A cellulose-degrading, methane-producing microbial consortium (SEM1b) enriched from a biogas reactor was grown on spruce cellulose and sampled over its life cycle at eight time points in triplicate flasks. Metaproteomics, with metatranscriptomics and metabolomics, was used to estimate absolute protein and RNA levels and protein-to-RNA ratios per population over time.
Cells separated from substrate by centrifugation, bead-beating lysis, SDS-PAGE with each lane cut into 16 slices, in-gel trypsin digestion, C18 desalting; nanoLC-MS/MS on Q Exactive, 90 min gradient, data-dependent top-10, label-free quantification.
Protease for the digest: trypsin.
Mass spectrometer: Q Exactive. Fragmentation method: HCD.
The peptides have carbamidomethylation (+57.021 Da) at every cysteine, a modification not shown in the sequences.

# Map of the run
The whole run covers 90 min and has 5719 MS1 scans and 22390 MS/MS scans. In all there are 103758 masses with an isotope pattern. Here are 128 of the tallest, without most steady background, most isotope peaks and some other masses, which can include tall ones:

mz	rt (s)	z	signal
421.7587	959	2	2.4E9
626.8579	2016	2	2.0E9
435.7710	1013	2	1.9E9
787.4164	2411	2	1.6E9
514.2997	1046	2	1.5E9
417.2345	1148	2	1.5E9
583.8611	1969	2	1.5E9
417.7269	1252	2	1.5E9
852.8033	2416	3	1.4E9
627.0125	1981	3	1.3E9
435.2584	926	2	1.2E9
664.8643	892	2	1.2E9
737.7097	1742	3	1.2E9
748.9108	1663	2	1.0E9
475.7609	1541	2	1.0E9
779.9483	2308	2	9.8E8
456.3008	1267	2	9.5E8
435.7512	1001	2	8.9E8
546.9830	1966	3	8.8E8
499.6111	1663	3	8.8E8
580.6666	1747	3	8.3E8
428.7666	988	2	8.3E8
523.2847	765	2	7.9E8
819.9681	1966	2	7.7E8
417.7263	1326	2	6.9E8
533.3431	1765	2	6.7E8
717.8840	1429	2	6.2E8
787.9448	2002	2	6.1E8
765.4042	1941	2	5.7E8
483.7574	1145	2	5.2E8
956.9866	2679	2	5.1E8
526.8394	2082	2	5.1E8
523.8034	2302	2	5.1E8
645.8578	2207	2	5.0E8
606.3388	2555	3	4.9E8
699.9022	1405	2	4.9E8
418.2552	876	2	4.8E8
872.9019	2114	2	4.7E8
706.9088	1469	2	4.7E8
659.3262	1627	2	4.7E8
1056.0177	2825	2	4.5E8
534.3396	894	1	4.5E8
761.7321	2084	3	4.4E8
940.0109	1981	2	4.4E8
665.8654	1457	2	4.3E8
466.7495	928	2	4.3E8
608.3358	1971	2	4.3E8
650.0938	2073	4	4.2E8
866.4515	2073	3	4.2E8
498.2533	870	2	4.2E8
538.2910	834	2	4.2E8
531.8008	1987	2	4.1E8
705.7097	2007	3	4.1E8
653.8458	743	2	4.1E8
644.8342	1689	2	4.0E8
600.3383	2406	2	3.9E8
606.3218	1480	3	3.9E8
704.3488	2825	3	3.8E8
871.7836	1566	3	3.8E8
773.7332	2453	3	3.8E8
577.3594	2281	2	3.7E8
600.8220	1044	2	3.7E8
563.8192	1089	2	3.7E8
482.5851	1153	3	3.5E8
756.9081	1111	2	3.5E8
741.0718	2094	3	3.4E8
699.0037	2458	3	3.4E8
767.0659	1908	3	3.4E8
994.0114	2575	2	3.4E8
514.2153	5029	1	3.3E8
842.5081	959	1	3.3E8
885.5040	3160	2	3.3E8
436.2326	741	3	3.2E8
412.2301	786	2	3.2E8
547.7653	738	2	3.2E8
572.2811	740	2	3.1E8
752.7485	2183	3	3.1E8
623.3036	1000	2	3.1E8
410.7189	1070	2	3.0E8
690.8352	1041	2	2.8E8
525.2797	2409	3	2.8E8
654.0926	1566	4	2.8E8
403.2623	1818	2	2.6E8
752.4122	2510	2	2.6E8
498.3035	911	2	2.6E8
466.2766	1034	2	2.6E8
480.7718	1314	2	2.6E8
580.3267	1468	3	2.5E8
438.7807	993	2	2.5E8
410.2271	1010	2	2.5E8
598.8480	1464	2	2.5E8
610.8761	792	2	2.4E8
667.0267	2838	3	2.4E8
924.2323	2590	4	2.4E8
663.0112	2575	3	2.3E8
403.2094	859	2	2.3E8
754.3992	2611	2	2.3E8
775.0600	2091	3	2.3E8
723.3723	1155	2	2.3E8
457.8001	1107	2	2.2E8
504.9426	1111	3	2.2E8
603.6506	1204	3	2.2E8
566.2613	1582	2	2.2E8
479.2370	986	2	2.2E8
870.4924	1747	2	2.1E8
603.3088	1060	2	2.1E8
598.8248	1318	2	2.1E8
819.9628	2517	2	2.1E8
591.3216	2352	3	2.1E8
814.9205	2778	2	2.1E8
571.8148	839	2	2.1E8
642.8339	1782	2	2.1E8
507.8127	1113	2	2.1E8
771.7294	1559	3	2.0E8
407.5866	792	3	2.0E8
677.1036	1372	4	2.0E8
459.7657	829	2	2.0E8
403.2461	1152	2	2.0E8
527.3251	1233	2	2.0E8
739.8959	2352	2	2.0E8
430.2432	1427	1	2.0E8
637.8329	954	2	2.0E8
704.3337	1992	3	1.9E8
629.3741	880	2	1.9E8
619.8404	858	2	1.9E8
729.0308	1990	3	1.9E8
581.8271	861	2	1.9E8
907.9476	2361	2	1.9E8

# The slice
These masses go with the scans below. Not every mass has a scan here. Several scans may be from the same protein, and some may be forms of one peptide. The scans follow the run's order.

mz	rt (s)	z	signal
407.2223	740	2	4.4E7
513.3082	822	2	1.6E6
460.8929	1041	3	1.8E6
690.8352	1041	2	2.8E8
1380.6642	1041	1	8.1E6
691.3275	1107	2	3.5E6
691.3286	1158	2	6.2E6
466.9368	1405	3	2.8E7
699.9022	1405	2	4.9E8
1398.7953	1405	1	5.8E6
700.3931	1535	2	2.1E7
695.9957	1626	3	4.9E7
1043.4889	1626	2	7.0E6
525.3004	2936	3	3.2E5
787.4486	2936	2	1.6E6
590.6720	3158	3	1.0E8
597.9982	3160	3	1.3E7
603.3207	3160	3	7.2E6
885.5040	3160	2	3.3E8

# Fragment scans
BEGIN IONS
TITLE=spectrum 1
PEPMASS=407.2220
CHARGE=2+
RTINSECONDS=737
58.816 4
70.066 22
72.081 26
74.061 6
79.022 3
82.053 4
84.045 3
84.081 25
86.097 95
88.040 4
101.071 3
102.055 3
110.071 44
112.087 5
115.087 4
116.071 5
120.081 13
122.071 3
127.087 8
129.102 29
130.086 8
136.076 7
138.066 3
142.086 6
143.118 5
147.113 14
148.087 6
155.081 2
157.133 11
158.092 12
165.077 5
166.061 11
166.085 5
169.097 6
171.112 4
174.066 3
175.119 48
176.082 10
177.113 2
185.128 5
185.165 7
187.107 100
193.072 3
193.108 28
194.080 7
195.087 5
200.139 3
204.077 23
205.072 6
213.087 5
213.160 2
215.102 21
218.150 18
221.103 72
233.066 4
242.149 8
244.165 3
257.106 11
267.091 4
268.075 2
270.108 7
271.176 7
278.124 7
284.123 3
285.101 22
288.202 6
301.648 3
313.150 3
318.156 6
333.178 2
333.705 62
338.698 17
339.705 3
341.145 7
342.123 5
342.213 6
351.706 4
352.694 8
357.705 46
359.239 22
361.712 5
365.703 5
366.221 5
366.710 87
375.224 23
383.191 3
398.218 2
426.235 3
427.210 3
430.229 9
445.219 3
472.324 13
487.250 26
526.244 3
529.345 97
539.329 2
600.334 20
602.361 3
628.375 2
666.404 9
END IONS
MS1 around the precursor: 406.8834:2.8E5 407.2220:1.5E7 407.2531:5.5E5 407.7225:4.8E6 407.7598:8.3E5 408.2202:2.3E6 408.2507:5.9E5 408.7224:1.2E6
Peaks accounted for:
86.097	L/I immonium
110.071	H immonium
112.087	R-NH3 immonium
158.092	y1-NH3
175.119	y1
221.103	b2-CH4SO
242.149	internal GIA
257.106	a2
267.091	b2-H2O
271.176	y2-NH3
278.124	b3-CH4SO
285.101	b2
288.202	y2
333.705	y6 2+
342.123	b3
342.213	y3-NH3
359.239	y3
375.224	parent-CH4SO 2+
398.218	parent-H2O 2+
472.324	y4
526.244	b5
529.345	y5
666.404	y6
Potential peptides:
1. M(+15.99)HGIALR, 99%

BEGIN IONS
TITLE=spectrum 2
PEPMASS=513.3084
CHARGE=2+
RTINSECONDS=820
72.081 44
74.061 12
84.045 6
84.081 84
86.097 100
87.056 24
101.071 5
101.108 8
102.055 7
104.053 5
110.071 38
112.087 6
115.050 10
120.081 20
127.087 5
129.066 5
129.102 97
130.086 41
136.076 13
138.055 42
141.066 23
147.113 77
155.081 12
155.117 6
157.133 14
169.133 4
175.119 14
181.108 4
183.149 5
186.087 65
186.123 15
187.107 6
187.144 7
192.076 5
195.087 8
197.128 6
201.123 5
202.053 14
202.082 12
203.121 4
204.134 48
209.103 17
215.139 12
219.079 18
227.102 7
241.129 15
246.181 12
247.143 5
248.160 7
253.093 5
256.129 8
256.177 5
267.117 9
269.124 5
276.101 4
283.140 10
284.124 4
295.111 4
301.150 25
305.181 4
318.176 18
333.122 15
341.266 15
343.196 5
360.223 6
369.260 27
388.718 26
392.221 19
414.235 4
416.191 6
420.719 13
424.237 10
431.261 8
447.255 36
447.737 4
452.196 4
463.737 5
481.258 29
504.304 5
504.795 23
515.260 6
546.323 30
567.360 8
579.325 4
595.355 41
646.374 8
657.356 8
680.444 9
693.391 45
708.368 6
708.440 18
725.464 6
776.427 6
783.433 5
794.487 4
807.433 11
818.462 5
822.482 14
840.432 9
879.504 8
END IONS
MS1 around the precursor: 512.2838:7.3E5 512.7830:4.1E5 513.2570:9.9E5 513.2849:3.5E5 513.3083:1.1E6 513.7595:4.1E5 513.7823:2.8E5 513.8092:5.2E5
Peaks accounted for:
72.081	V immonium
84.045	E-H2O immonium
84.081	K-NH3 immonium
86.097	L/I immonium
87.056	N immonium
101.108	K immonium
102.055	E immonium
112.087	R-NH3 immonium
129.102	y1-H2O
130.086	y1-NH3
147.113	y1
186.123	y2-H2O
187.107	y2-NH3
204.134	y2
256.177	b2
301.150	y3-NH3
318.176	y3
341.266	a3
369.260	b3
414.235	y4-NH3
431.261	y4
504.304	parent-H2O 2+
504.795	parent-NH3 2+
567.360	a5
595.355	b5
657.356	y6
680.444	a6
708.440	b6
794.487	a7
822.482	b7
879.504	b8
Potential peptides:
1. RVIPELNGK, 99%

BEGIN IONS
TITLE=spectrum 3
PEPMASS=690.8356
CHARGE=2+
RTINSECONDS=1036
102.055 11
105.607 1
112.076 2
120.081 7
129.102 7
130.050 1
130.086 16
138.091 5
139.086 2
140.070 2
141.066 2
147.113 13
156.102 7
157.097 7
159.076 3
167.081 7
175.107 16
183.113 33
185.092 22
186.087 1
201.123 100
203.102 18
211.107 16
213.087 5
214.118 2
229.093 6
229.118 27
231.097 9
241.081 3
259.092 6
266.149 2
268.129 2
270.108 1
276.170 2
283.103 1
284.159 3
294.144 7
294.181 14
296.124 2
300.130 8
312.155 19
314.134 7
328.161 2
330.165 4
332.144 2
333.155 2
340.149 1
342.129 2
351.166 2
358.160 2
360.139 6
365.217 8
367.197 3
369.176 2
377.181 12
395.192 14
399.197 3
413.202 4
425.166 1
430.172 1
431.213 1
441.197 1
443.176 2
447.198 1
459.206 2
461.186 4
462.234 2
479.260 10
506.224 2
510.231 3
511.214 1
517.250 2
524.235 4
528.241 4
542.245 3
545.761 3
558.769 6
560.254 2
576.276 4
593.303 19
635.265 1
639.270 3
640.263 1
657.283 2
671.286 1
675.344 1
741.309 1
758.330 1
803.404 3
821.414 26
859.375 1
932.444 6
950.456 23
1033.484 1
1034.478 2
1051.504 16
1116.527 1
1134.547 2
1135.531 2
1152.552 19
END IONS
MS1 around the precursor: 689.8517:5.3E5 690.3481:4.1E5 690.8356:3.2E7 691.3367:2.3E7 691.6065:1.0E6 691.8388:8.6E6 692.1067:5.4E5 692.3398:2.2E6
Peaks accounted for:
102.055	a1
120.081	F immonium
129.102	y1-H2O
130.086	y1-NH3
147.113	y1
175.107	internal TT-CO
185.092	internal TT-H2O
186.087	internal NA
201.123	a2
203.102	internal TT
211.107	b2-H2O
213.087	internal TE-H2O
214.118	internal VN
229.093	internal NN
229.118	b2
231.097	internal TE
241.081	internal EE-H2O
259.092	internal EE
276.170	y2-H2O
294.181	y2
300.130	internal NNA
312.155	b3-H2O
314.134	internal TTE-H2O
328.161	internal VNN
330.165	b3
332.144	internal TTE
333.155	internal NAF
340.149	internal EEV-H2O
342.129	internal TEE-H2O
358.160	internal EEV
360.139	internal TEE
365.217	y3
399.197	internal VNNA
413.202	b4-H2O
431.213	b4
447.198	internal NNAF
459.206	internal TEEV
461.186	internal TTEE
462.234	y4-NH3
479.260	y4
517.250	y9-H2O 2+
542.245	b5-H2O
560.254	b5
576.276	y5-NH3
593.303	y5
671.286	b6-H2O
675.344	y6-NH3
803.404	y7-H2O
821.414	y7
932.444	y8-H2O
950.456	y8
1033.484	y9-H2O
1034.478	y9-NH3
1051.504	y9
1134.547	y10-H2O
1135.531	y10-NH3
1152.552	y10
Potential peptides:
1. EVTTEEVNNAFK, 99%

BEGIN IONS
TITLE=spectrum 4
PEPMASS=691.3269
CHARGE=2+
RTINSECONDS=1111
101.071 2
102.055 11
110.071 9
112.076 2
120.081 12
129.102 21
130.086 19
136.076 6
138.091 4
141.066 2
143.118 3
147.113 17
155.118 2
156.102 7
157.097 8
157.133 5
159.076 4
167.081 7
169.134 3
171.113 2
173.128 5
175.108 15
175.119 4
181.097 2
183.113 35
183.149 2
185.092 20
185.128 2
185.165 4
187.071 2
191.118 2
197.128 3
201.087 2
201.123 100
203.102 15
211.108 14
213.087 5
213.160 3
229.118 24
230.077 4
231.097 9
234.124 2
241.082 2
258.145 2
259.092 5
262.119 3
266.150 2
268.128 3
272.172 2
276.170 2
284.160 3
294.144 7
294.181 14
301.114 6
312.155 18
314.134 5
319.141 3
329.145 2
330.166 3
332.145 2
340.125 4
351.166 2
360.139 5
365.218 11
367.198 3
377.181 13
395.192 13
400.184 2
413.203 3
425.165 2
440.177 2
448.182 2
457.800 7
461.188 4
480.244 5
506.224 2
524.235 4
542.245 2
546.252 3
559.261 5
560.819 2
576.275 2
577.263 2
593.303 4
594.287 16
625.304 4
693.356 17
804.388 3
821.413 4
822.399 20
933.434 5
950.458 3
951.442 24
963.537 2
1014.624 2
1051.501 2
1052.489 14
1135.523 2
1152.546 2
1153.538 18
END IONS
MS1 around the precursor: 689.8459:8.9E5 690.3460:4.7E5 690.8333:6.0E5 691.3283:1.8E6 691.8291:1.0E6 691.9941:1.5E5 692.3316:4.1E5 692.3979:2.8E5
Against scan 3, this peptide measures about 0.98 Da heavier. The peaks in common include that scan's b2, b3, y1, y2 and y3. Moved by the same mass: that scan's y4 to 480.244, y5 to 594.287, y7 to 822.399, y8 to 951.442, y9 to 1052.489.
Peaks accounted for:
102.055	a1
120.081	F immonium
129.102	y1-H2O
130.086	y1-NH3
147.113	y1
159.076	internal N(+0.98)A-CO
175.108	internal TT-CO
185.092	internal TT-H2O
187.071	internal N(+0.98)A
201.123	a2
203.102	internal TT
211.108	b2-H2O
213.087	internal TE-H2O
229.118	b2
230.077	internal NN(+0.98)
231.097	internal TE
241.082	internal EE-H2O
259.092	internal EE
276.170	y2-H2O
294.181	y2
301.114	internal NN(+0.98)A
312.155	b3-H2O
314.134	internal TTE-H2O
329.145	internal VNN(+0.98)
330.166	b3
332.145	internal TTE
360.139	internal TEE
365.218	y3
400.184	internal VNN(+0.98)A
413.203	b4-H2O
448.182	internal NN(+0.98)AF
461.188	internal TTEE
480.244	y4
542.245	b5-H2O
594.287	y5
693.356	y6
804.388	y7-H2O
822.399	y7
933.434	y8-H2O
951.442	y8
1052.489	y9
1135.523	y10-H2O
1153.538	y10
Potential peptides:
1. EVTTEEVNN(+0.98)AFK, 95%

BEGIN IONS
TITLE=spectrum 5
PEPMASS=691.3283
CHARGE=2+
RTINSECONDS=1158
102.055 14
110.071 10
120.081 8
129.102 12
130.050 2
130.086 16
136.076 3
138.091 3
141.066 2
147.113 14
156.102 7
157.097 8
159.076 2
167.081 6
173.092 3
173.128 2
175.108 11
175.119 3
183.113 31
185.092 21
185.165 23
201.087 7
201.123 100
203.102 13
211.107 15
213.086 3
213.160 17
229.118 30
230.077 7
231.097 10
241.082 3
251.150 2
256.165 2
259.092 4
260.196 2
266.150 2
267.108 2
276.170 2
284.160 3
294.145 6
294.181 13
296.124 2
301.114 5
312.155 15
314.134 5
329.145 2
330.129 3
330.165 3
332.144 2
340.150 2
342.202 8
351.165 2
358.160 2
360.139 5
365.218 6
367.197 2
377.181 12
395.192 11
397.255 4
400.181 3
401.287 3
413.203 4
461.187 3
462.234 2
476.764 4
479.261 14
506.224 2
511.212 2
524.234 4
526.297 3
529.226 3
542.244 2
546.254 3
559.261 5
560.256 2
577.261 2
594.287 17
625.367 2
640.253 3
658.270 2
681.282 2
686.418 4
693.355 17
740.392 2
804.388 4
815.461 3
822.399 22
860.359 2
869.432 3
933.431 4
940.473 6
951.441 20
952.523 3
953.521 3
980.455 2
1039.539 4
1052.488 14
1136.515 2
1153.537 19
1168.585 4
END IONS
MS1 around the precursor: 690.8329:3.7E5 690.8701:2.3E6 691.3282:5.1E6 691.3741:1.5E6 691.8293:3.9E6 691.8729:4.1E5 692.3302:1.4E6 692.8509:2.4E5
The same precursor as scan 4. A modification may sit on another residue here, which would move the fragments between the two sites. Shared peaks include that scan's y2, y3, y5, y6, y7, y8, y9 and y10.
Peaks accounted for:
102.055	a1
120.081	F immonium
129.102	y1-H2O
130.086	y1-NH3
147.113	y1
175.108	internal TT-CO
185.092	internal TT-H2O
201.123	a2
203.102	internal TT
211.107	b2-H2O
213.086	internal TE-H2O
229.118	b2
230.077	internal N(+0.98)N
231.097	internal TE
241.082	internal EE-H2O
259.092	internal EE
276.170	y2-H2O
294.181	y2
301.114	internal N(+0.98)NA
312.155	b3-H2O
314.134	internal TTE-H2O
329.145	internal VN(+0.98)N
330.165	b3
332.144	internal TTE
340.150	internal EEV-H2O
358.160	internal EEV
360.139	internal TEE
365.218	y3
400.181	internal VN(+0.98)NA
413.203	b4-H2O
461.187	internal TTEE
462.234	y4-NH3
479.261	y4
542.244	b5-H2O
560.256	b5
594.287	y5
693.355	y6
804.388	y7-H2O
822.399	y7
933.431	y8-H2O
951.441	y8
1052.488	y9
1136.515	y10-NH3
1153.537	y10
Potential peptides:
1. EVTTEEVN(+0.98)NAFK, 98%

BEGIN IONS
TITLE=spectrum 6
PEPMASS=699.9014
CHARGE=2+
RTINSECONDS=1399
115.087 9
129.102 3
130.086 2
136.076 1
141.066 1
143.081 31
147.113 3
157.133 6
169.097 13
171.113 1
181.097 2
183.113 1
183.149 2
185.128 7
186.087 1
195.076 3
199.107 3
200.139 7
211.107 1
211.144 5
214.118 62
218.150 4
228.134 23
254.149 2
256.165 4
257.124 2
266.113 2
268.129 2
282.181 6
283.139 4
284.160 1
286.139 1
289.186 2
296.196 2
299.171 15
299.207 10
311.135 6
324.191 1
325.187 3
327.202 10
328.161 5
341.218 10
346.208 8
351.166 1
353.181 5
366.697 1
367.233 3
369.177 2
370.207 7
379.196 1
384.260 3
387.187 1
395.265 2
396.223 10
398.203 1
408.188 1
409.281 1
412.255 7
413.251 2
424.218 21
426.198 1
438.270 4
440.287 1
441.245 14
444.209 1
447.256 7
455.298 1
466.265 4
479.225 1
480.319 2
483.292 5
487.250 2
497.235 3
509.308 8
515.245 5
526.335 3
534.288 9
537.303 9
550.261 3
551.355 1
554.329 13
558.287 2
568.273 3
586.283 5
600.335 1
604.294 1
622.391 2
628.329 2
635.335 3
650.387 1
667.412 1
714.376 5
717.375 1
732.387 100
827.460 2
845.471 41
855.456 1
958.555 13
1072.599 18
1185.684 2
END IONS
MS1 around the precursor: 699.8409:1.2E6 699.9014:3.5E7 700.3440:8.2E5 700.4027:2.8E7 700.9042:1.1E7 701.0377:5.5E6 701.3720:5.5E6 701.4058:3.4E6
Peaks accounted for:
115.087	a2
129.102	y1-H2O
130.086	y1-NH3
143.081	b2
147.113	y1
157.133	internal AL-CO
171.113	internal PT-CO
181.097	internal PT-H2O
183.149	internal IP-CO
185.128	internal AL
199.107	internal PT
200.139	y2-H2O
211.144	internal IP
214.118	b3
218.150	y2
228.134	internal LN
256.165	internal AAL
268.129	internal PTS-H2O
286.139	internal PTS
289.186	y3
299.171	internal ALN
299.207	a4
327.202	b4
341.218	internal LNI
346.208	y4
366.697	y8 2+
370.207	internal AALN
387.187	internal PTST
412.255	internal ALNI
413.251	a5
424.218	b5-NH3
438.270	internal NIIP
441.245	b5
444.209	internal PTSTG
447.256	y5
515.245	internal PTSTGA
526.335	a6
534.288	y6
537.303	b6-NH3
554.329	b6
635.335	y7
650.387	b7-NH3
667.412	b7
714.376	y8-H2O
732.387	y8
827.460	y9-H2O
845.471	y9
958.555	y10
1072.599	y11
1185.684	y12
Potential peptides:
1. AAALNIIPTSTGAAK, 99%

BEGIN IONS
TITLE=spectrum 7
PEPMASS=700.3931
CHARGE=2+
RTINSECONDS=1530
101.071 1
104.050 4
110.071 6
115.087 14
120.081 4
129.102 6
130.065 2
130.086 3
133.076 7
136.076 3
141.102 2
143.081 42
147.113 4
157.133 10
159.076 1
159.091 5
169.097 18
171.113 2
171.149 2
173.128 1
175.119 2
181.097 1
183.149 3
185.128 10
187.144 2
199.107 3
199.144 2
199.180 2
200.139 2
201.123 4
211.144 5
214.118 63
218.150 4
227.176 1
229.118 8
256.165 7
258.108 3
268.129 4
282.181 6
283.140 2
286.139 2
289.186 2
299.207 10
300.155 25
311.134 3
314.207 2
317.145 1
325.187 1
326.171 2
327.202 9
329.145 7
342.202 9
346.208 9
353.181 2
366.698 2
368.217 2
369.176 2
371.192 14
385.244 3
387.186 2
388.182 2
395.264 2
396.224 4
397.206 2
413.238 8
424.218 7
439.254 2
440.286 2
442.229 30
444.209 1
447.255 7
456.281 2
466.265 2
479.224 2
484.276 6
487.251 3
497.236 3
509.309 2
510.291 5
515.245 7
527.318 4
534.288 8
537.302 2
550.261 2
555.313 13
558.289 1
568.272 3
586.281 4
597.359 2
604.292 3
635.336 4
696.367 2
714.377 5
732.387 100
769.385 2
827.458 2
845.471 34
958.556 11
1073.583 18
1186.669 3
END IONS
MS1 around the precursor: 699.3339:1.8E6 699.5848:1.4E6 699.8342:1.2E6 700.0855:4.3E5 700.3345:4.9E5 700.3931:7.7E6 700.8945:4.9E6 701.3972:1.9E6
Compared with scan 6, this peptide measures about 0.98 Da heavier. The peaks in common include scan 6's y4, y5, y6, y7, y8, y8 2+, y9 and y10. Shifted by that mass: that scan's b5 to 442.229, b6 to 555.313, y11 to 1073.583, y12 to 1186.669.
Peaks accounted for:
115.087	a2
129.102	y1-H2O
130.086	y1-NH3
143.081	b2
147.113	y1
157.133	internal AL-CO
159.076	internal TG
171.113	internal PT-CO
181.097	internal PT-H2O
183.149	internal IP-CO
185.128	internal AL
199.107	internal PT
199.180	internal II-CO
200.139	y2-H2O
201.123	y2-NH3
211.144	internal IP
214.118	b3
218.150	y2
227.176	internal II
229.118	internal LN(+0.98)
256.165	internal AAL
268.129	internal PTS-H2O
286.139	internal PTS
289.186	y3
299.207	a4
300.155	internal ALN(+0.98)
317.145	internal STGA
327.202	b4
342.202	internal LN(+0.98)I
346.208	y4
366.698	y8 2+
371.192	internal AALN(+0.98)
387.186	internal PTST
413.238	internal ALN(+0.98)I
424.218	b5-H2O
439.254	internal N(+0.98)IIP
442.229	b5
444.209	internal PTSTG
447.255	y5
515.245	internal PTSTGA
527.318	a6
534.288	y6
555.313	b6
635.336	y7
714.377	y8-H2O
732.387	y8
827.458	y9-H2O
845.471	y9
958.556	y10
1073.583	y11
1186.669	y12
Potential peptides:
1. AAALN(+0.98)IIPTSTGAAK, 99%

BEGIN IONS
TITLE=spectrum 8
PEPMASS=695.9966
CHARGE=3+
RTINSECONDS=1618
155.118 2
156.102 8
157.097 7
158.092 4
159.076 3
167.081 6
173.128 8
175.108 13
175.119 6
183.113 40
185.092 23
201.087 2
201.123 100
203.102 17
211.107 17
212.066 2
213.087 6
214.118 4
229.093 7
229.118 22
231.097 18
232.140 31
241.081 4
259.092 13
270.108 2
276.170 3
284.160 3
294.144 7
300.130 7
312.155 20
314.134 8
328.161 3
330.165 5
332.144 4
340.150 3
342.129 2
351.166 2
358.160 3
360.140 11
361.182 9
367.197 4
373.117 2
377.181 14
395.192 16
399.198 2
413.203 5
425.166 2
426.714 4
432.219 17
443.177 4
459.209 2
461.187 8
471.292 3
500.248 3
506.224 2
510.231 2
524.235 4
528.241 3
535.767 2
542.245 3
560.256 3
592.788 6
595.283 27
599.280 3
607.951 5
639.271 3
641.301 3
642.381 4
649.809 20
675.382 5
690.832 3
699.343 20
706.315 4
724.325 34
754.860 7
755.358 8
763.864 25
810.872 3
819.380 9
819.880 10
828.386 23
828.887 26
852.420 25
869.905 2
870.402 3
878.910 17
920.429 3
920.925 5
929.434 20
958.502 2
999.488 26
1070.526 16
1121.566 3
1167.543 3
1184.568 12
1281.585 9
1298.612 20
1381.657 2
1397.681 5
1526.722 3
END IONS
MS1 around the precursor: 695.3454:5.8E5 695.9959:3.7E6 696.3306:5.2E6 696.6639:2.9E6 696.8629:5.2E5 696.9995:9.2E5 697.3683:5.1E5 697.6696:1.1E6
Relative to scan 3, this peptide measures about 705.31 Da heavier. Recurring here: scan 3's b2, b3 and b5. Moved by the same mass: scan 3's y1 to 852.420 (y7 here), y2 to 999.488 (y8 here), y3 to 1070.526 (y9 here), y4 to 1184.568 (y10 here), y5 to 1298.612 (y11 here).
Peaks accounted for:
158.092	y1-NH3
175.108	internal TT-CO
175.119	y1
185.092	internal TT-H2O
201.087	internal AE
201.123	a2
203.102	internal TT
211.107	b2-H2O
213.087	internal TE-H2O
214.118	internal VN
229.093	internal NN
229.118	b2
231.097	internal TE
232.140	y2
241.081	internal EE-H2O
259.092	internal EE
276.170	internal FK
300.130	internal NNA
312.155	b3-H2O
314.134	internal TTE-H2O
328.161	internal VNN
330.165	b3
332.144	internal TTE
340.150	internal EEV-H2O
342.129	internal TEE-H2O
358.160	internal EEV
360.140	internal TEE
361.182	y3
399.198	internal VNNA
413.203	b4-H2O
426.714	y7 2+
432.219	y4
459.209	internal TEEV
461.187	internal TTEE
500.248	y8 2+
535.767	y9 2+
542.245	b5-H2O
560.256	b5
592.788	y10 2+
595.283	y5
641.301	y11-NH3 2+
649.809	y11 2+
690.832	y12-NH3 2+
699.343	y12 2+
706.315	y6-H2O
724.325	y6
754.860	y13-H2O 2+
755.358	y13-NH3 2+
763.864	y13 2+
819.880	y14-NH3 2+
828.386	y14 2+
828.887	y14 2+ isotope
852.420	y7
869.905	y15-H2O 2+
870.402	y15-NH3 2+
878.910	y15 2+
920.429	y16-H2O 2+
920.925	y16-NH3 2+
929.434	y16 2+
999.488	y8
1070.526	y9
1167.543	y10-NH3
1184.568	y10
1281.585	y11-NH3
1298.612	y11
1397.681	y12
1526.722	y13
Potential peptides:
1. EVTTEEVNNAFKEYAEGR, 99%

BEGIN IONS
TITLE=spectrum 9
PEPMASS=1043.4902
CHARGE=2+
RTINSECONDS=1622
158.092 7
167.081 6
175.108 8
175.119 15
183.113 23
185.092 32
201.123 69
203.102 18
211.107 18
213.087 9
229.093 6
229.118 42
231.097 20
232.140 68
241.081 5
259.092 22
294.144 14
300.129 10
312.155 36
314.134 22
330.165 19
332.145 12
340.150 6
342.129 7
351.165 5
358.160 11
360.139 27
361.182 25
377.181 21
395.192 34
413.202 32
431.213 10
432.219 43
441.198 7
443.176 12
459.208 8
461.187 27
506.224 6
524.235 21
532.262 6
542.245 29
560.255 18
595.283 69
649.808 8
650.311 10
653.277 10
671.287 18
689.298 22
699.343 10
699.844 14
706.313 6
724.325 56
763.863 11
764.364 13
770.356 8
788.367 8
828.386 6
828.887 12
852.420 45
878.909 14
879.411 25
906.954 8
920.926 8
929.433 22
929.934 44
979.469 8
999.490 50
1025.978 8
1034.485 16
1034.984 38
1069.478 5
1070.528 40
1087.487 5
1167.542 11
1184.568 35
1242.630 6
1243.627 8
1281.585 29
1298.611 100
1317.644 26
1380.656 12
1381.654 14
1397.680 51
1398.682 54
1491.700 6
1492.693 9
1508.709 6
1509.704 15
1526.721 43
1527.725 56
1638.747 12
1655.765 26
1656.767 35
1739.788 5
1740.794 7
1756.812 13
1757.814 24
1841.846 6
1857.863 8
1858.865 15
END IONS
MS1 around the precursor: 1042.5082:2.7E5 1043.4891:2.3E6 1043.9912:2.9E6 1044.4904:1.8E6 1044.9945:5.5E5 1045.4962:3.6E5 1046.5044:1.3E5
The same neutral mass as scan 8, at another charge and at about the same time. Recurring here: scan 8's y11 2+, y12, y12 2+, y13, y13 2+, y14 2+, y15 2+ and y16 2+.
Peaks accounted for:
158.092	y1-NH3
175.108	internal TT-CO
175.119	y1
185.092	internal TT-H2O
201.123	a2
203.102	internal TT
211.107	b2-H2O
213.087	internal TE-H2O
229.093	internal NN
229.118	b2
231.097	internal TE
232.140	y2
241.081	internal EE-H2O
259.092	internal EE
300.129	internal NNA
312.155	b3-H2O
314.134	internal TTE-H2O
330.165	b3
332.145	internal TTE
340.150	internal EEV-H2O
342.129	internal TEE-H2O
358.160	internal EEV
360.139	internal TEE
361.182	y3
413.202	b4-H2O
431.213	b4
432.219	y4
459.208	internal TEEV
461.187	internal TTEE
532.262	a5
542.245	b5-H2O
560.255	b5
595.283	y5
649.808	y11 2+
650.311	y11 2+ isotope
671.287	b6-H2O
689.298	b6
699.343	y12 2+
699.844	y12 2+ isotope
706.313	y6-H2O
724.325	y6
763.863	y13 2+
764.364	y13 2+ isotope
770.356	b7-H2O
788.367	b7
828.386	y14 2+
828.887	y14 2+ isotope
852.420	y7
878.909	y15 2+
879.411	y15 2+ isotope
920.926	y16-NH3 2+
929.433	y16 2+
929.934	y16 2+ isotope
999.490	y8
1034.485	parent-H2O 2+
1034.984	parent-NH3 2+
1069.478	b10-H2O
1070.528	y9
1087.487	b10
1167.542	y10-NH3
1184.568	y10
1281.585	y11-NH3
1298.611	y11
1380.656	y12-NH3
1381.654	y12-NH3 isotope
1397.680	y12
1398.682	y12 isotope
1491.700	b13
1492.693	b13 isotope
1508.709	y13-H2O
1509.704	y13-NH3
1526.721	y13
1527.725	y13 isotope
1638.747	y14-NH3
1655.765	y14
1656.767	y14 isotope
1739.788	y15-NH3
1740.794	y15-NH3 isotope
1756.812	y15
1757.814	y15 isotope
1857.863	y16
1858.865	y16 isotope
Potential peptides:
1. EVTTEEVNNAFKEYAEGR, 99%

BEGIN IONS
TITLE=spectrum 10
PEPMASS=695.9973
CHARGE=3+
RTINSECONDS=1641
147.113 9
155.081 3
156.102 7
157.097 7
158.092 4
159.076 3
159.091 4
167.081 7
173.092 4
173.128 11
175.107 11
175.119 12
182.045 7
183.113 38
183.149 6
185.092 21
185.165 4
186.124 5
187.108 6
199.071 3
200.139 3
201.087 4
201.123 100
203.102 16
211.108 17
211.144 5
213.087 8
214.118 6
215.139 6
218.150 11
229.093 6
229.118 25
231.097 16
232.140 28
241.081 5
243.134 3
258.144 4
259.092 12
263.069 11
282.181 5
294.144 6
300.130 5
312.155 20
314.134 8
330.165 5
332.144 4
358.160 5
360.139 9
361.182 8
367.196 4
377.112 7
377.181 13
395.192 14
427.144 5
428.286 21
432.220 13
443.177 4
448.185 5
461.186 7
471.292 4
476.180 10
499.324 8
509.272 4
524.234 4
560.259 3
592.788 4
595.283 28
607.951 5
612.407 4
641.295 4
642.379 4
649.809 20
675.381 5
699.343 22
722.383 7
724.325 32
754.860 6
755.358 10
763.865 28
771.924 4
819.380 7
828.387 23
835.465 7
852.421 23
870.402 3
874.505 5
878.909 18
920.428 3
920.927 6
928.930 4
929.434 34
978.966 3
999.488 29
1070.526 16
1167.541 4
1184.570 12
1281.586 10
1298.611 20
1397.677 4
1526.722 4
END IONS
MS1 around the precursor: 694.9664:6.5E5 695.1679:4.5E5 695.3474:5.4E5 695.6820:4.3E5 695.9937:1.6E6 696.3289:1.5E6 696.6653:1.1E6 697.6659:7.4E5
The same precursor as scan 8 and at about the same time. Recurring here: that scan's y11 2+, y12, y12 2+, y13, y13 2+, y14 2+, y15 2+ and y16 2+.
Peaks accounted for:
158.092	y1-NH3
173.092	internal AE-CO
175.107	internal TT-CO
175.119	y1
185.092	internal TT-H2O
186.124	internal VN-CO
201.087	internal AE
201.123	a2
203.102	internal TT
211.108	b2-H2O
213.087	internal TE-H2O
214.118	internal VN
229.093	internal NN
229.118	b2
231.097	internal TE
232.140	y2
241.081	internal EE-H2O
258.144	internal KE
259.092	internal EE
300.130	internal NNA
312.155	b3-H2O
314.134	internal TTE-H2O
330.165	b3
332.144	internal TTE
358.160	internal EEV
360.139	internal TEE
361.182	y3
432.220	y4
461.186	internal TTEE
560.259	b5
592.788	y10 2+
595.283	y5
641.295	y11-NH3 2+
649.809	y11 2+
699.343	y12 2+
724.325	y6
754.860	y13-H2O 2+
755.358	y13-NH3 2+
763.865	y13 2+
828.387	y14 2+
852.421	y7
870.402	y15-NH3 2+
878.909	y15 2+
920.428	y16-H2O 2+
920.927	y16-NH3 2+
929.434	y16 2+
978.966	y17 2+
999.488	y8
1070.526	y9
1167.541	y10-NH3
1184.570	y10
1281.586	y11-NH3
1298.611	y11
1397.677	y12
1526.722	y13
Potential peptides:
1. EVTTEEVNNAFKEYAEGR, 99%

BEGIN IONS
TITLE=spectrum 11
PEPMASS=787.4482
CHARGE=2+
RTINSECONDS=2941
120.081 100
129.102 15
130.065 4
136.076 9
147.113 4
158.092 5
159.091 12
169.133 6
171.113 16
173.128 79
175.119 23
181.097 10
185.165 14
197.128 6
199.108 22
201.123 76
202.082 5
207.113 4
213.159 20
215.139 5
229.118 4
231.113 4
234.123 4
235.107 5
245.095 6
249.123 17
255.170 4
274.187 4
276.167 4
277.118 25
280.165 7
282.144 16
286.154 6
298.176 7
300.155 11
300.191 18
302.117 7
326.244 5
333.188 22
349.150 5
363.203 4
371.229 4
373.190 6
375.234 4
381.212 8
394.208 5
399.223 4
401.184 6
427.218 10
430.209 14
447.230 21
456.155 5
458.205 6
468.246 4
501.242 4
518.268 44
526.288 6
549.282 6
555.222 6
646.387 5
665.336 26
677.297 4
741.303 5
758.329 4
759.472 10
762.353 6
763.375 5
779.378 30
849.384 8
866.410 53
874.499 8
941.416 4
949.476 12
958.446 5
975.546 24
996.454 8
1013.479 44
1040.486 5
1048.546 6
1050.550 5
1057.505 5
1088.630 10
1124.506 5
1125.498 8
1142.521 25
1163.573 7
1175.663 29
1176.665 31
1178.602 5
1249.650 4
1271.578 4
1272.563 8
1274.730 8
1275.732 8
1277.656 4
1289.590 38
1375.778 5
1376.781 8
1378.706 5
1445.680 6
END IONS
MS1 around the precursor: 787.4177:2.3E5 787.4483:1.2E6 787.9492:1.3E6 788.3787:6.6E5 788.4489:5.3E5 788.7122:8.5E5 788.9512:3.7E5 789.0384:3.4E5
Peaks accounted for:
158.092	y1-NH3
171.113	a2
175.119	y1
181.097	b2-H2O
199.108	b2
282.144	b3-H2O
300.155	b3
371.229	a4
375.234	y3
381.212	b4-H2O
399.223	b4
468.246	b5-H2O
646.387	y6
759.472	y7
874.499	y8
975.546	y9
1088.630	y10
1175.663	y11
1176.665	y11 isotope
1274.730	y12
1275.732	y12 isotope
1375.778	y13
1376.781	y13 isotope
Potential peptides:
1. TPTVSITDLTAVLSR, 99%

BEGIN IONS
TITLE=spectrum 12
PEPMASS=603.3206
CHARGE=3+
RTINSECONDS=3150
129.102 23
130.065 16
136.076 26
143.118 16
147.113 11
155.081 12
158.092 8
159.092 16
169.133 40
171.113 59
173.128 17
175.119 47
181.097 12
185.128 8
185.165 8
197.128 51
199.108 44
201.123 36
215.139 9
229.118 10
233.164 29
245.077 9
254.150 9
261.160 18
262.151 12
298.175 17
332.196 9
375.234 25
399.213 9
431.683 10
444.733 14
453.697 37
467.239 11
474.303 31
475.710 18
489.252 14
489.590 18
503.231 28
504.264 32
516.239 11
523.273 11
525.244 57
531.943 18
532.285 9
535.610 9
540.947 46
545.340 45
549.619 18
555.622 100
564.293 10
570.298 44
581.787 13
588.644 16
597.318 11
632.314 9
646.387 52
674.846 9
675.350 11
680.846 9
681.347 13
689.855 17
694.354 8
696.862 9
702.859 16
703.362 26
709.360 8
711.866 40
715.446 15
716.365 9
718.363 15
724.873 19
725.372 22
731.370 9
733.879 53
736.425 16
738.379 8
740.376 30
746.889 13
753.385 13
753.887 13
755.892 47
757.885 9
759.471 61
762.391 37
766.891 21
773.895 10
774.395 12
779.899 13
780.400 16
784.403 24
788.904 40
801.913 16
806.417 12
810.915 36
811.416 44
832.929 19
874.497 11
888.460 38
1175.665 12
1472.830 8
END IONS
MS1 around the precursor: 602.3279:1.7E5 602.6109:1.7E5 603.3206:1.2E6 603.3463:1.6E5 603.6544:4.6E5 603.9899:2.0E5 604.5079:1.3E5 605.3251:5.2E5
Peaks accounted for: nothing assigned
Potential peptides: none found

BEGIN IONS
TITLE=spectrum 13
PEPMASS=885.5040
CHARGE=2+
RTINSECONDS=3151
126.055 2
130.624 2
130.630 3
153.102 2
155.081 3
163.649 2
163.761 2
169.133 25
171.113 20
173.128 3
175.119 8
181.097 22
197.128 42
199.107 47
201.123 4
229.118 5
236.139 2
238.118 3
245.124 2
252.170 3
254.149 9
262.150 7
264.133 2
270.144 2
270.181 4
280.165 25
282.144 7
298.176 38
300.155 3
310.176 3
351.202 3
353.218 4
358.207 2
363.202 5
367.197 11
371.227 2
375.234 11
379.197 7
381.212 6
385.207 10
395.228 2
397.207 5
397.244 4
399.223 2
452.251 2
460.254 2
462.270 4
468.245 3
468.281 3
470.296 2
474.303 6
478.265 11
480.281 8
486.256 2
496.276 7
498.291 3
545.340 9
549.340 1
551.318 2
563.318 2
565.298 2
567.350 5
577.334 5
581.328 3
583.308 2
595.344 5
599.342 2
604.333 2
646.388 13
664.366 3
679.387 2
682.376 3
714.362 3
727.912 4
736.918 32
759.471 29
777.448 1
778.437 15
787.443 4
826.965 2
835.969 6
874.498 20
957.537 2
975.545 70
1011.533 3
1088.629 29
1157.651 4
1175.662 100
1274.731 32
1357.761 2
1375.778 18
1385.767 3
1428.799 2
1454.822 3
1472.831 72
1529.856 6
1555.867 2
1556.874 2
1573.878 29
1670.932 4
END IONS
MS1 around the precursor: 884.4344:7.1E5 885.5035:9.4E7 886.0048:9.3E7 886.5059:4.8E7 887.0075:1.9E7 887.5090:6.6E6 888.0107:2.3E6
Compared with scan 11, the neutral mass is about 196.11 Da heavier. Shared peaks include scan 11's y6, y7, y8, y9, y10, y11, y12 and y13. Shifted by that mass: that scan's b2 to 395.228 (b4 here), b3 to 496.276 (b5 here), b4 to 595.344 (b6 here).
Peaks accounted for:
169.133	a2
171.113	internal AV
173.128	internal TV-CO
175.119	y1
181.097	internal PT-H2O
197.128	b2
199.107	internal PT
201.123	internal TV
229.118	internal DL
245.124	y2-NH3
262.150	y2
270.181	a3
280.165	b3-H2O
282.144	internal TPT-H2O
298.176	b3
300.155	internal TPT
358.207	y3-NH3
371.227	internal AVLS
375.234	y3
385.207	internal PTVS
395.228	b4
397.207	internal PTPT
399.223	internal TPTV
468.281	a5
474.303	y4
478.265	b5-H2O
496.276	b5
498.291	internal PTVSI
545.340	y5
567.350	a6
577.334	b6-H2O
583.308	internal PTPTVS
595.344	b6
599.342	internal PTVSIT
646.388	y6
664.366	b7-H2O
679.387	y13-H2O 2+
682.376	b7
727.912	y14-H2O 2+
736.918	y14 2+
759.471	y7
777.448	b8-H2O
778.437	y15-H2O 2+
787.443	y15 2+
826.965	y16-H2O 2+
835.969	y16 2+
874.498	y8
957.537	y9-H2O
975.545	y9
1011.533	b10
1088.629	y10
1157.651	y11-H2O
1175.662	y11
1274.731	y12
1357.761	y13-H2O
1375.778	y13
1454.822	y14-H2O
1472.831	y14
1555.867	y15-H2O
1556.874	y15-H2O isotope
1573.878	y15
1670.932	y16
Potential peptides:
1. VPTPTVSITDLTAVLSR, 99%

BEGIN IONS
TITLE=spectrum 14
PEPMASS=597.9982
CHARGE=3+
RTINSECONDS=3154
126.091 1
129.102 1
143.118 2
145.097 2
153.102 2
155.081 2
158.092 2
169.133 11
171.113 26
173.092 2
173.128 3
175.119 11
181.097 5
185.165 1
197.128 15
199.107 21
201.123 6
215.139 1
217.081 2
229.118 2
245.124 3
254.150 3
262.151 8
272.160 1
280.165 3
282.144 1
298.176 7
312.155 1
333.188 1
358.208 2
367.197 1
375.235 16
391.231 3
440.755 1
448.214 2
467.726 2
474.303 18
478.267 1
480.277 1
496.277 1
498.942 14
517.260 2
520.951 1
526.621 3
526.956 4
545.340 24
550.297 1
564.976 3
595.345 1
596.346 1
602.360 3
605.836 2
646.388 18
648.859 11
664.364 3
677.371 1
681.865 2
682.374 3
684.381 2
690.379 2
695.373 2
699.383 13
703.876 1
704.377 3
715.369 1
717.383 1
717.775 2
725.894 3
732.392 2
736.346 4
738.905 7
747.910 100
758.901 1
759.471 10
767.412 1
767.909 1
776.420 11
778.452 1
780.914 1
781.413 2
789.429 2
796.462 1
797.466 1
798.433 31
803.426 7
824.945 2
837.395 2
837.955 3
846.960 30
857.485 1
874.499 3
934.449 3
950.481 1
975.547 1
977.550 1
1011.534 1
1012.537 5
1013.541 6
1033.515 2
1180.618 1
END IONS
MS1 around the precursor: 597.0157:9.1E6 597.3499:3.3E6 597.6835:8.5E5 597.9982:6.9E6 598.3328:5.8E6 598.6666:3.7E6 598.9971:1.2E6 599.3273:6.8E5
Peaks accounted for: nothing assigned
Potential peptides: no reliable match

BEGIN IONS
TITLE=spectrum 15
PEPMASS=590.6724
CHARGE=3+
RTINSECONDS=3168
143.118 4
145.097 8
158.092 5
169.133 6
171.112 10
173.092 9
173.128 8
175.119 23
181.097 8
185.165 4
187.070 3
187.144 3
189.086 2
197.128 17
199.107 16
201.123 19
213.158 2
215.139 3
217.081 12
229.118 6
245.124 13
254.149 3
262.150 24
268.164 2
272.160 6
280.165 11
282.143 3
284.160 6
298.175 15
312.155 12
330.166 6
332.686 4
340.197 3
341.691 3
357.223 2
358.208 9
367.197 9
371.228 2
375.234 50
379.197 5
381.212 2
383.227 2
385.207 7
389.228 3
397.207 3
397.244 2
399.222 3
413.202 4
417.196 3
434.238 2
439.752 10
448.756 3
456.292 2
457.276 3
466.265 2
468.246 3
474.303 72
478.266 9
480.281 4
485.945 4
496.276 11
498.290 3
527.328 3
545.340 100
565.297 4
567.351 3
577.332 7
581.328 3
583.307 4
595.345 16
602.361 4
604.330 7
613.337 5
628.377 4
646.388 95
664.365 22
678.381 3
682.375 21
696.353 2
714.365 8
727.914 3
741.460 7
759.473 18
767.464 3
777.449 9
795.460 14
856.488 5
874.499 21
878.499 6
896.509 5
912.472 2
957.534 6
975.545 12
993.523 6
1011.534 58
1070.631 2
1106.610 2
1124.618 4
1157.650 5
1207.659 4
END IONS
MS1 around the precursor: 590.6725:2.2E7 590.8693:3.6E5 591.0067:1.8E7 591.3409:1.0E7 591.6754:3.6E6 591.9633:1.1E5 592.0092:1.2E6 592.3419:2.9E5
The same neutral mass as scan 13, at another charge and at about the same time. Shared peaks include scan 13's y2, y3, y4, y5, y6, y7, y8 and y9.
Peaks accounted for:
143.118	internal AV-CO
145.097	internal TA-CO
158.092	y1-NH3
169.133	a2
171.112	internal AV
173.092	internal TA
173.128	internal TV-CO
175.119	y1
181.097	internal PT-H2O
185.165	internal VL-CO
187.144	internal IT-CO
189.086	internal TD-CO
197.128	b2
199.107	internal PT
201.123	internal TV
213.158	internal VL
215.139	internal IT
217.081	internal TD
229.118	internal DL
245.124	y2-NH3
254.149	internal TAV-H2O
262.150	y2
272.160	internal TAV
280.165	b3-H2O
298.175	b3
312.155	internal ITD-H2O
330.166	internal ITD
357.223	y3-H2O
358.208	y3-NH3
371.228	internal AVLS
375.234	y3
385.207	internal PTVS
397.207	internal PTPT
399.222	internal TPTV
417.196	internal SITD
456.292	y4-H2O
457.276	y4-NH3
474.303	y4
478.266	b5-H2O
496.276	b5
498.290	internal PTVSI
527.328	y5-H2O
545.340	y5
567.351	a6
577.332	b6-H2O
583.307	internal PTPTVS
595.345	b6
628.377	y6-H2O
646.388	y6
664.365	b7-H2O
682.375	b7
727.914	y14-H2O 2+
741.460	y7-H2O
759.473	y7
767.464	a8
777.449	b8-H2O
795.460	b8
856.488	y8-H2O
874.499	y8
878.499	b9-H2O
896.509	b9
957.534	y9-H2O
975.545	y9
993.523	b10-H2O
1011.534	b10
1106.610	b11-H2O
1124.618	b11
1157.650	y11-H2O
1207.659	b12-H2O
Potential peptides:
1. VPTPTVSITDLTAVLSR, 80%
2. PVTPTVSITDLTAVLSR, 15%
The order of two neighbouring residues is in doubt.

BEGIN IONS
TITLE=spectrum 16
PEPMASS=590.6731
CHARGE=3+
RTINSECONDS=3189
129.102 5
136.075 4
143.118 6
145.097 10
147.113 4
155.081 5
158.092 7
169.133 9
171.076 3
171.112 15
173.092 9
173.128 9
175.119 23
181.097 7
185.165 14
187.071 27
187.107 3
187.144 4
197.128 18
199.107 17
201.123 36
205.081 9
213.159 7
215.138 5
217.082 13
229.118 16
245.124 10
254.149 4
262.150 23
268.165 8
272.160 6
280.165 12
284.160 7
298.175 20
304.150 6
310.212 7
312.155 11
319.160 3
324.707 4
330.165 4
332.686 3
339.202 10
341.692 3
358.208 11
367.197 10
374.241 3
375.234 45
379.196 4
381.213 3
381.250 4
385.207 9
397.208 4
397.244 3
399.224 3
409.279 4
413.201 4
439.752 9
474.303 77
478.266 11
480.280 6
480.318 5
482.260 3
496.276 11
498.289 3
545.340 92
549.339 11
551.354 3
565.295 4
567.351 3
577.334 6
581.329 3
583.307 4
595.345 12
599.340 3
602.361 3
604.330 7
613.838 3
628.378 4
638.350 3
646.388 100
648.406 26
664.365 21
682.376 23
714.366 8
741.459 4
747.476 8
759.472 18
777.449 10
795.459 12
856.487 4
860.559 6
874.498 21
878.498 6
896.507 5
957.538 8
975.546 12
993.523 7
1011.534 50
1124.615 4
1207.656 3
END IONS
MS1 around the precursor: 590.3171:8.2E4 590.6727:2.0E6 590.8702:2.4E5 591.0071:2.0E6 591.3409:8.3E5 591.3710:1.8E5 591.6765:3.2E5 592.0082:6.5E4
The same neutral mass as scan 13, in a different charge state. Shared peaks include that scan's y2, y3, y4, y5, y6, y7, y8 and y9.
Peaks accounted for:
143.118	internal AV-CO
145.097	internal TA-CO
155.081	internal TA-H2O
158.092	y1-NH3
169.133	a2
171.112	internal AV
173.092	internal TA
173.128	internal TV-CO
175.119	y1
181.097	internal PT-H2O
185.165	internal VL-CO
187.107	internal VS
187.144	internal IT-CO
197.128	b2
199.107	internal PT
201.123	internal TV
213.159	internal VL
215.138	internal IT
217.082	internal TD
229.118	internal DL
245.124	y2-NH3
254.149	internal TAV-H2O
262.150	y2
272.160	internal TAV
280.165	b3-H2O
298.175	b3
312.155	internal ITD-H2O
330.165	internal ITD
358.208	y3-NH3
375.234	y3
385.207	internal PTVS
397.208	internal PTPT
399.224	internal TPTV
474.303	y4
478.266	b5-H2O
496.276	b5
498.289	internal PTVSI
545.340	y5
567.351	a6
577.334	b6-H2O
583.307	internal PTPTVS
595.345	b6
599.340	internal PTVSIT
628.378	y6-H2O
646.388	y6
664.365	b7-H2O
682.376	b7
741.459	y7-H2O
759.472	y7
777.449	b8-H2O
795.459	b8
856.487	y8-H2O
874.498	y8
878.498	b9-H2O
896.507	b9
957.538	y9-H2O
975.546	y9
993.523	b10-H2O
1011.534	b10
1124.615	b11
1207.656	b12-H2O
Potential peptides:
1. VPTPTVSITDLTAVLSR, 90%
2. PVTPTVSITDLTAVLSR, 5%
The order of two neighbouring residues is in doubt.

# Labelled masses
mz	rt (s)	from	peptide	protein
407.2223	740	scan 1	M(+15.99)HGIALR	gap
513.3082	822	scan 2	RVIPELNGK	gap
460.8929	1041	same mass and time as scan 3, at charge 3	EVTTEEVNNAFK	gap
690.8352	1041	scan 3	EVTTEEVNNAFK	gap
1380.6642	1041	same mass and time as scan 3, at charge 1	EVTTEEVNNAFK	gap
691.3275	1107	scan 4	EVTTEEVNN(+0.98)AFK	gap
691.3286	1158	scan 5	EVTTEEVN(+0.98)NAFK	gap
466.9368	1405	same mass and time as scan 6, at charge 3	AAALNIIPTSTGAAK	gap
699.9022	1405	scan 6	AAALNIIPTSTGAAK	gap
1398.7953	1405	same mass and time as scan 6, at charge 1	AAALNIIPTSTGAAK	gap
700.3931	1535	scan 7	AAALN(+0.98)IIPTSTGAAK	gap
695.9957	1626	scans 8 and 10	EVTTEEVNNAFKEYAEGR	gap
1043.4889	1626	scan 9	EVTTEEVNNAFKEYAEGR	gap
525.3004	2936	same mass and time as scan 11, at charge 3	TPTVSITDLTAVLSR	gap
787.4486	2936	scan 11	TPTVSITDLTAVLSR	gap
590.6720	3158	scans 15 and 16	VPTPTVSITDLTAVLSR	gap
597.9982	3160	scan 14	unknown	-
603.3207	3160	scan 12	unknown	-
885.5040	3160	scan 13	VPTPTVSITDLTAVLSR	gap

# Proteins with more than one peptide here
- Scans 1, 2, 3, 4, 5, 6, 7, 8, 9, 10, 11, 13 and 16: 7 peptides of Glyceraldehyde-3-phosphate dehydrogenase (gap, B5Y8H9, Coprothermobacter proteolyticus). These scans cover residues 201-215 and 219-269 of its 336 residues. Scan 15 may belong here too.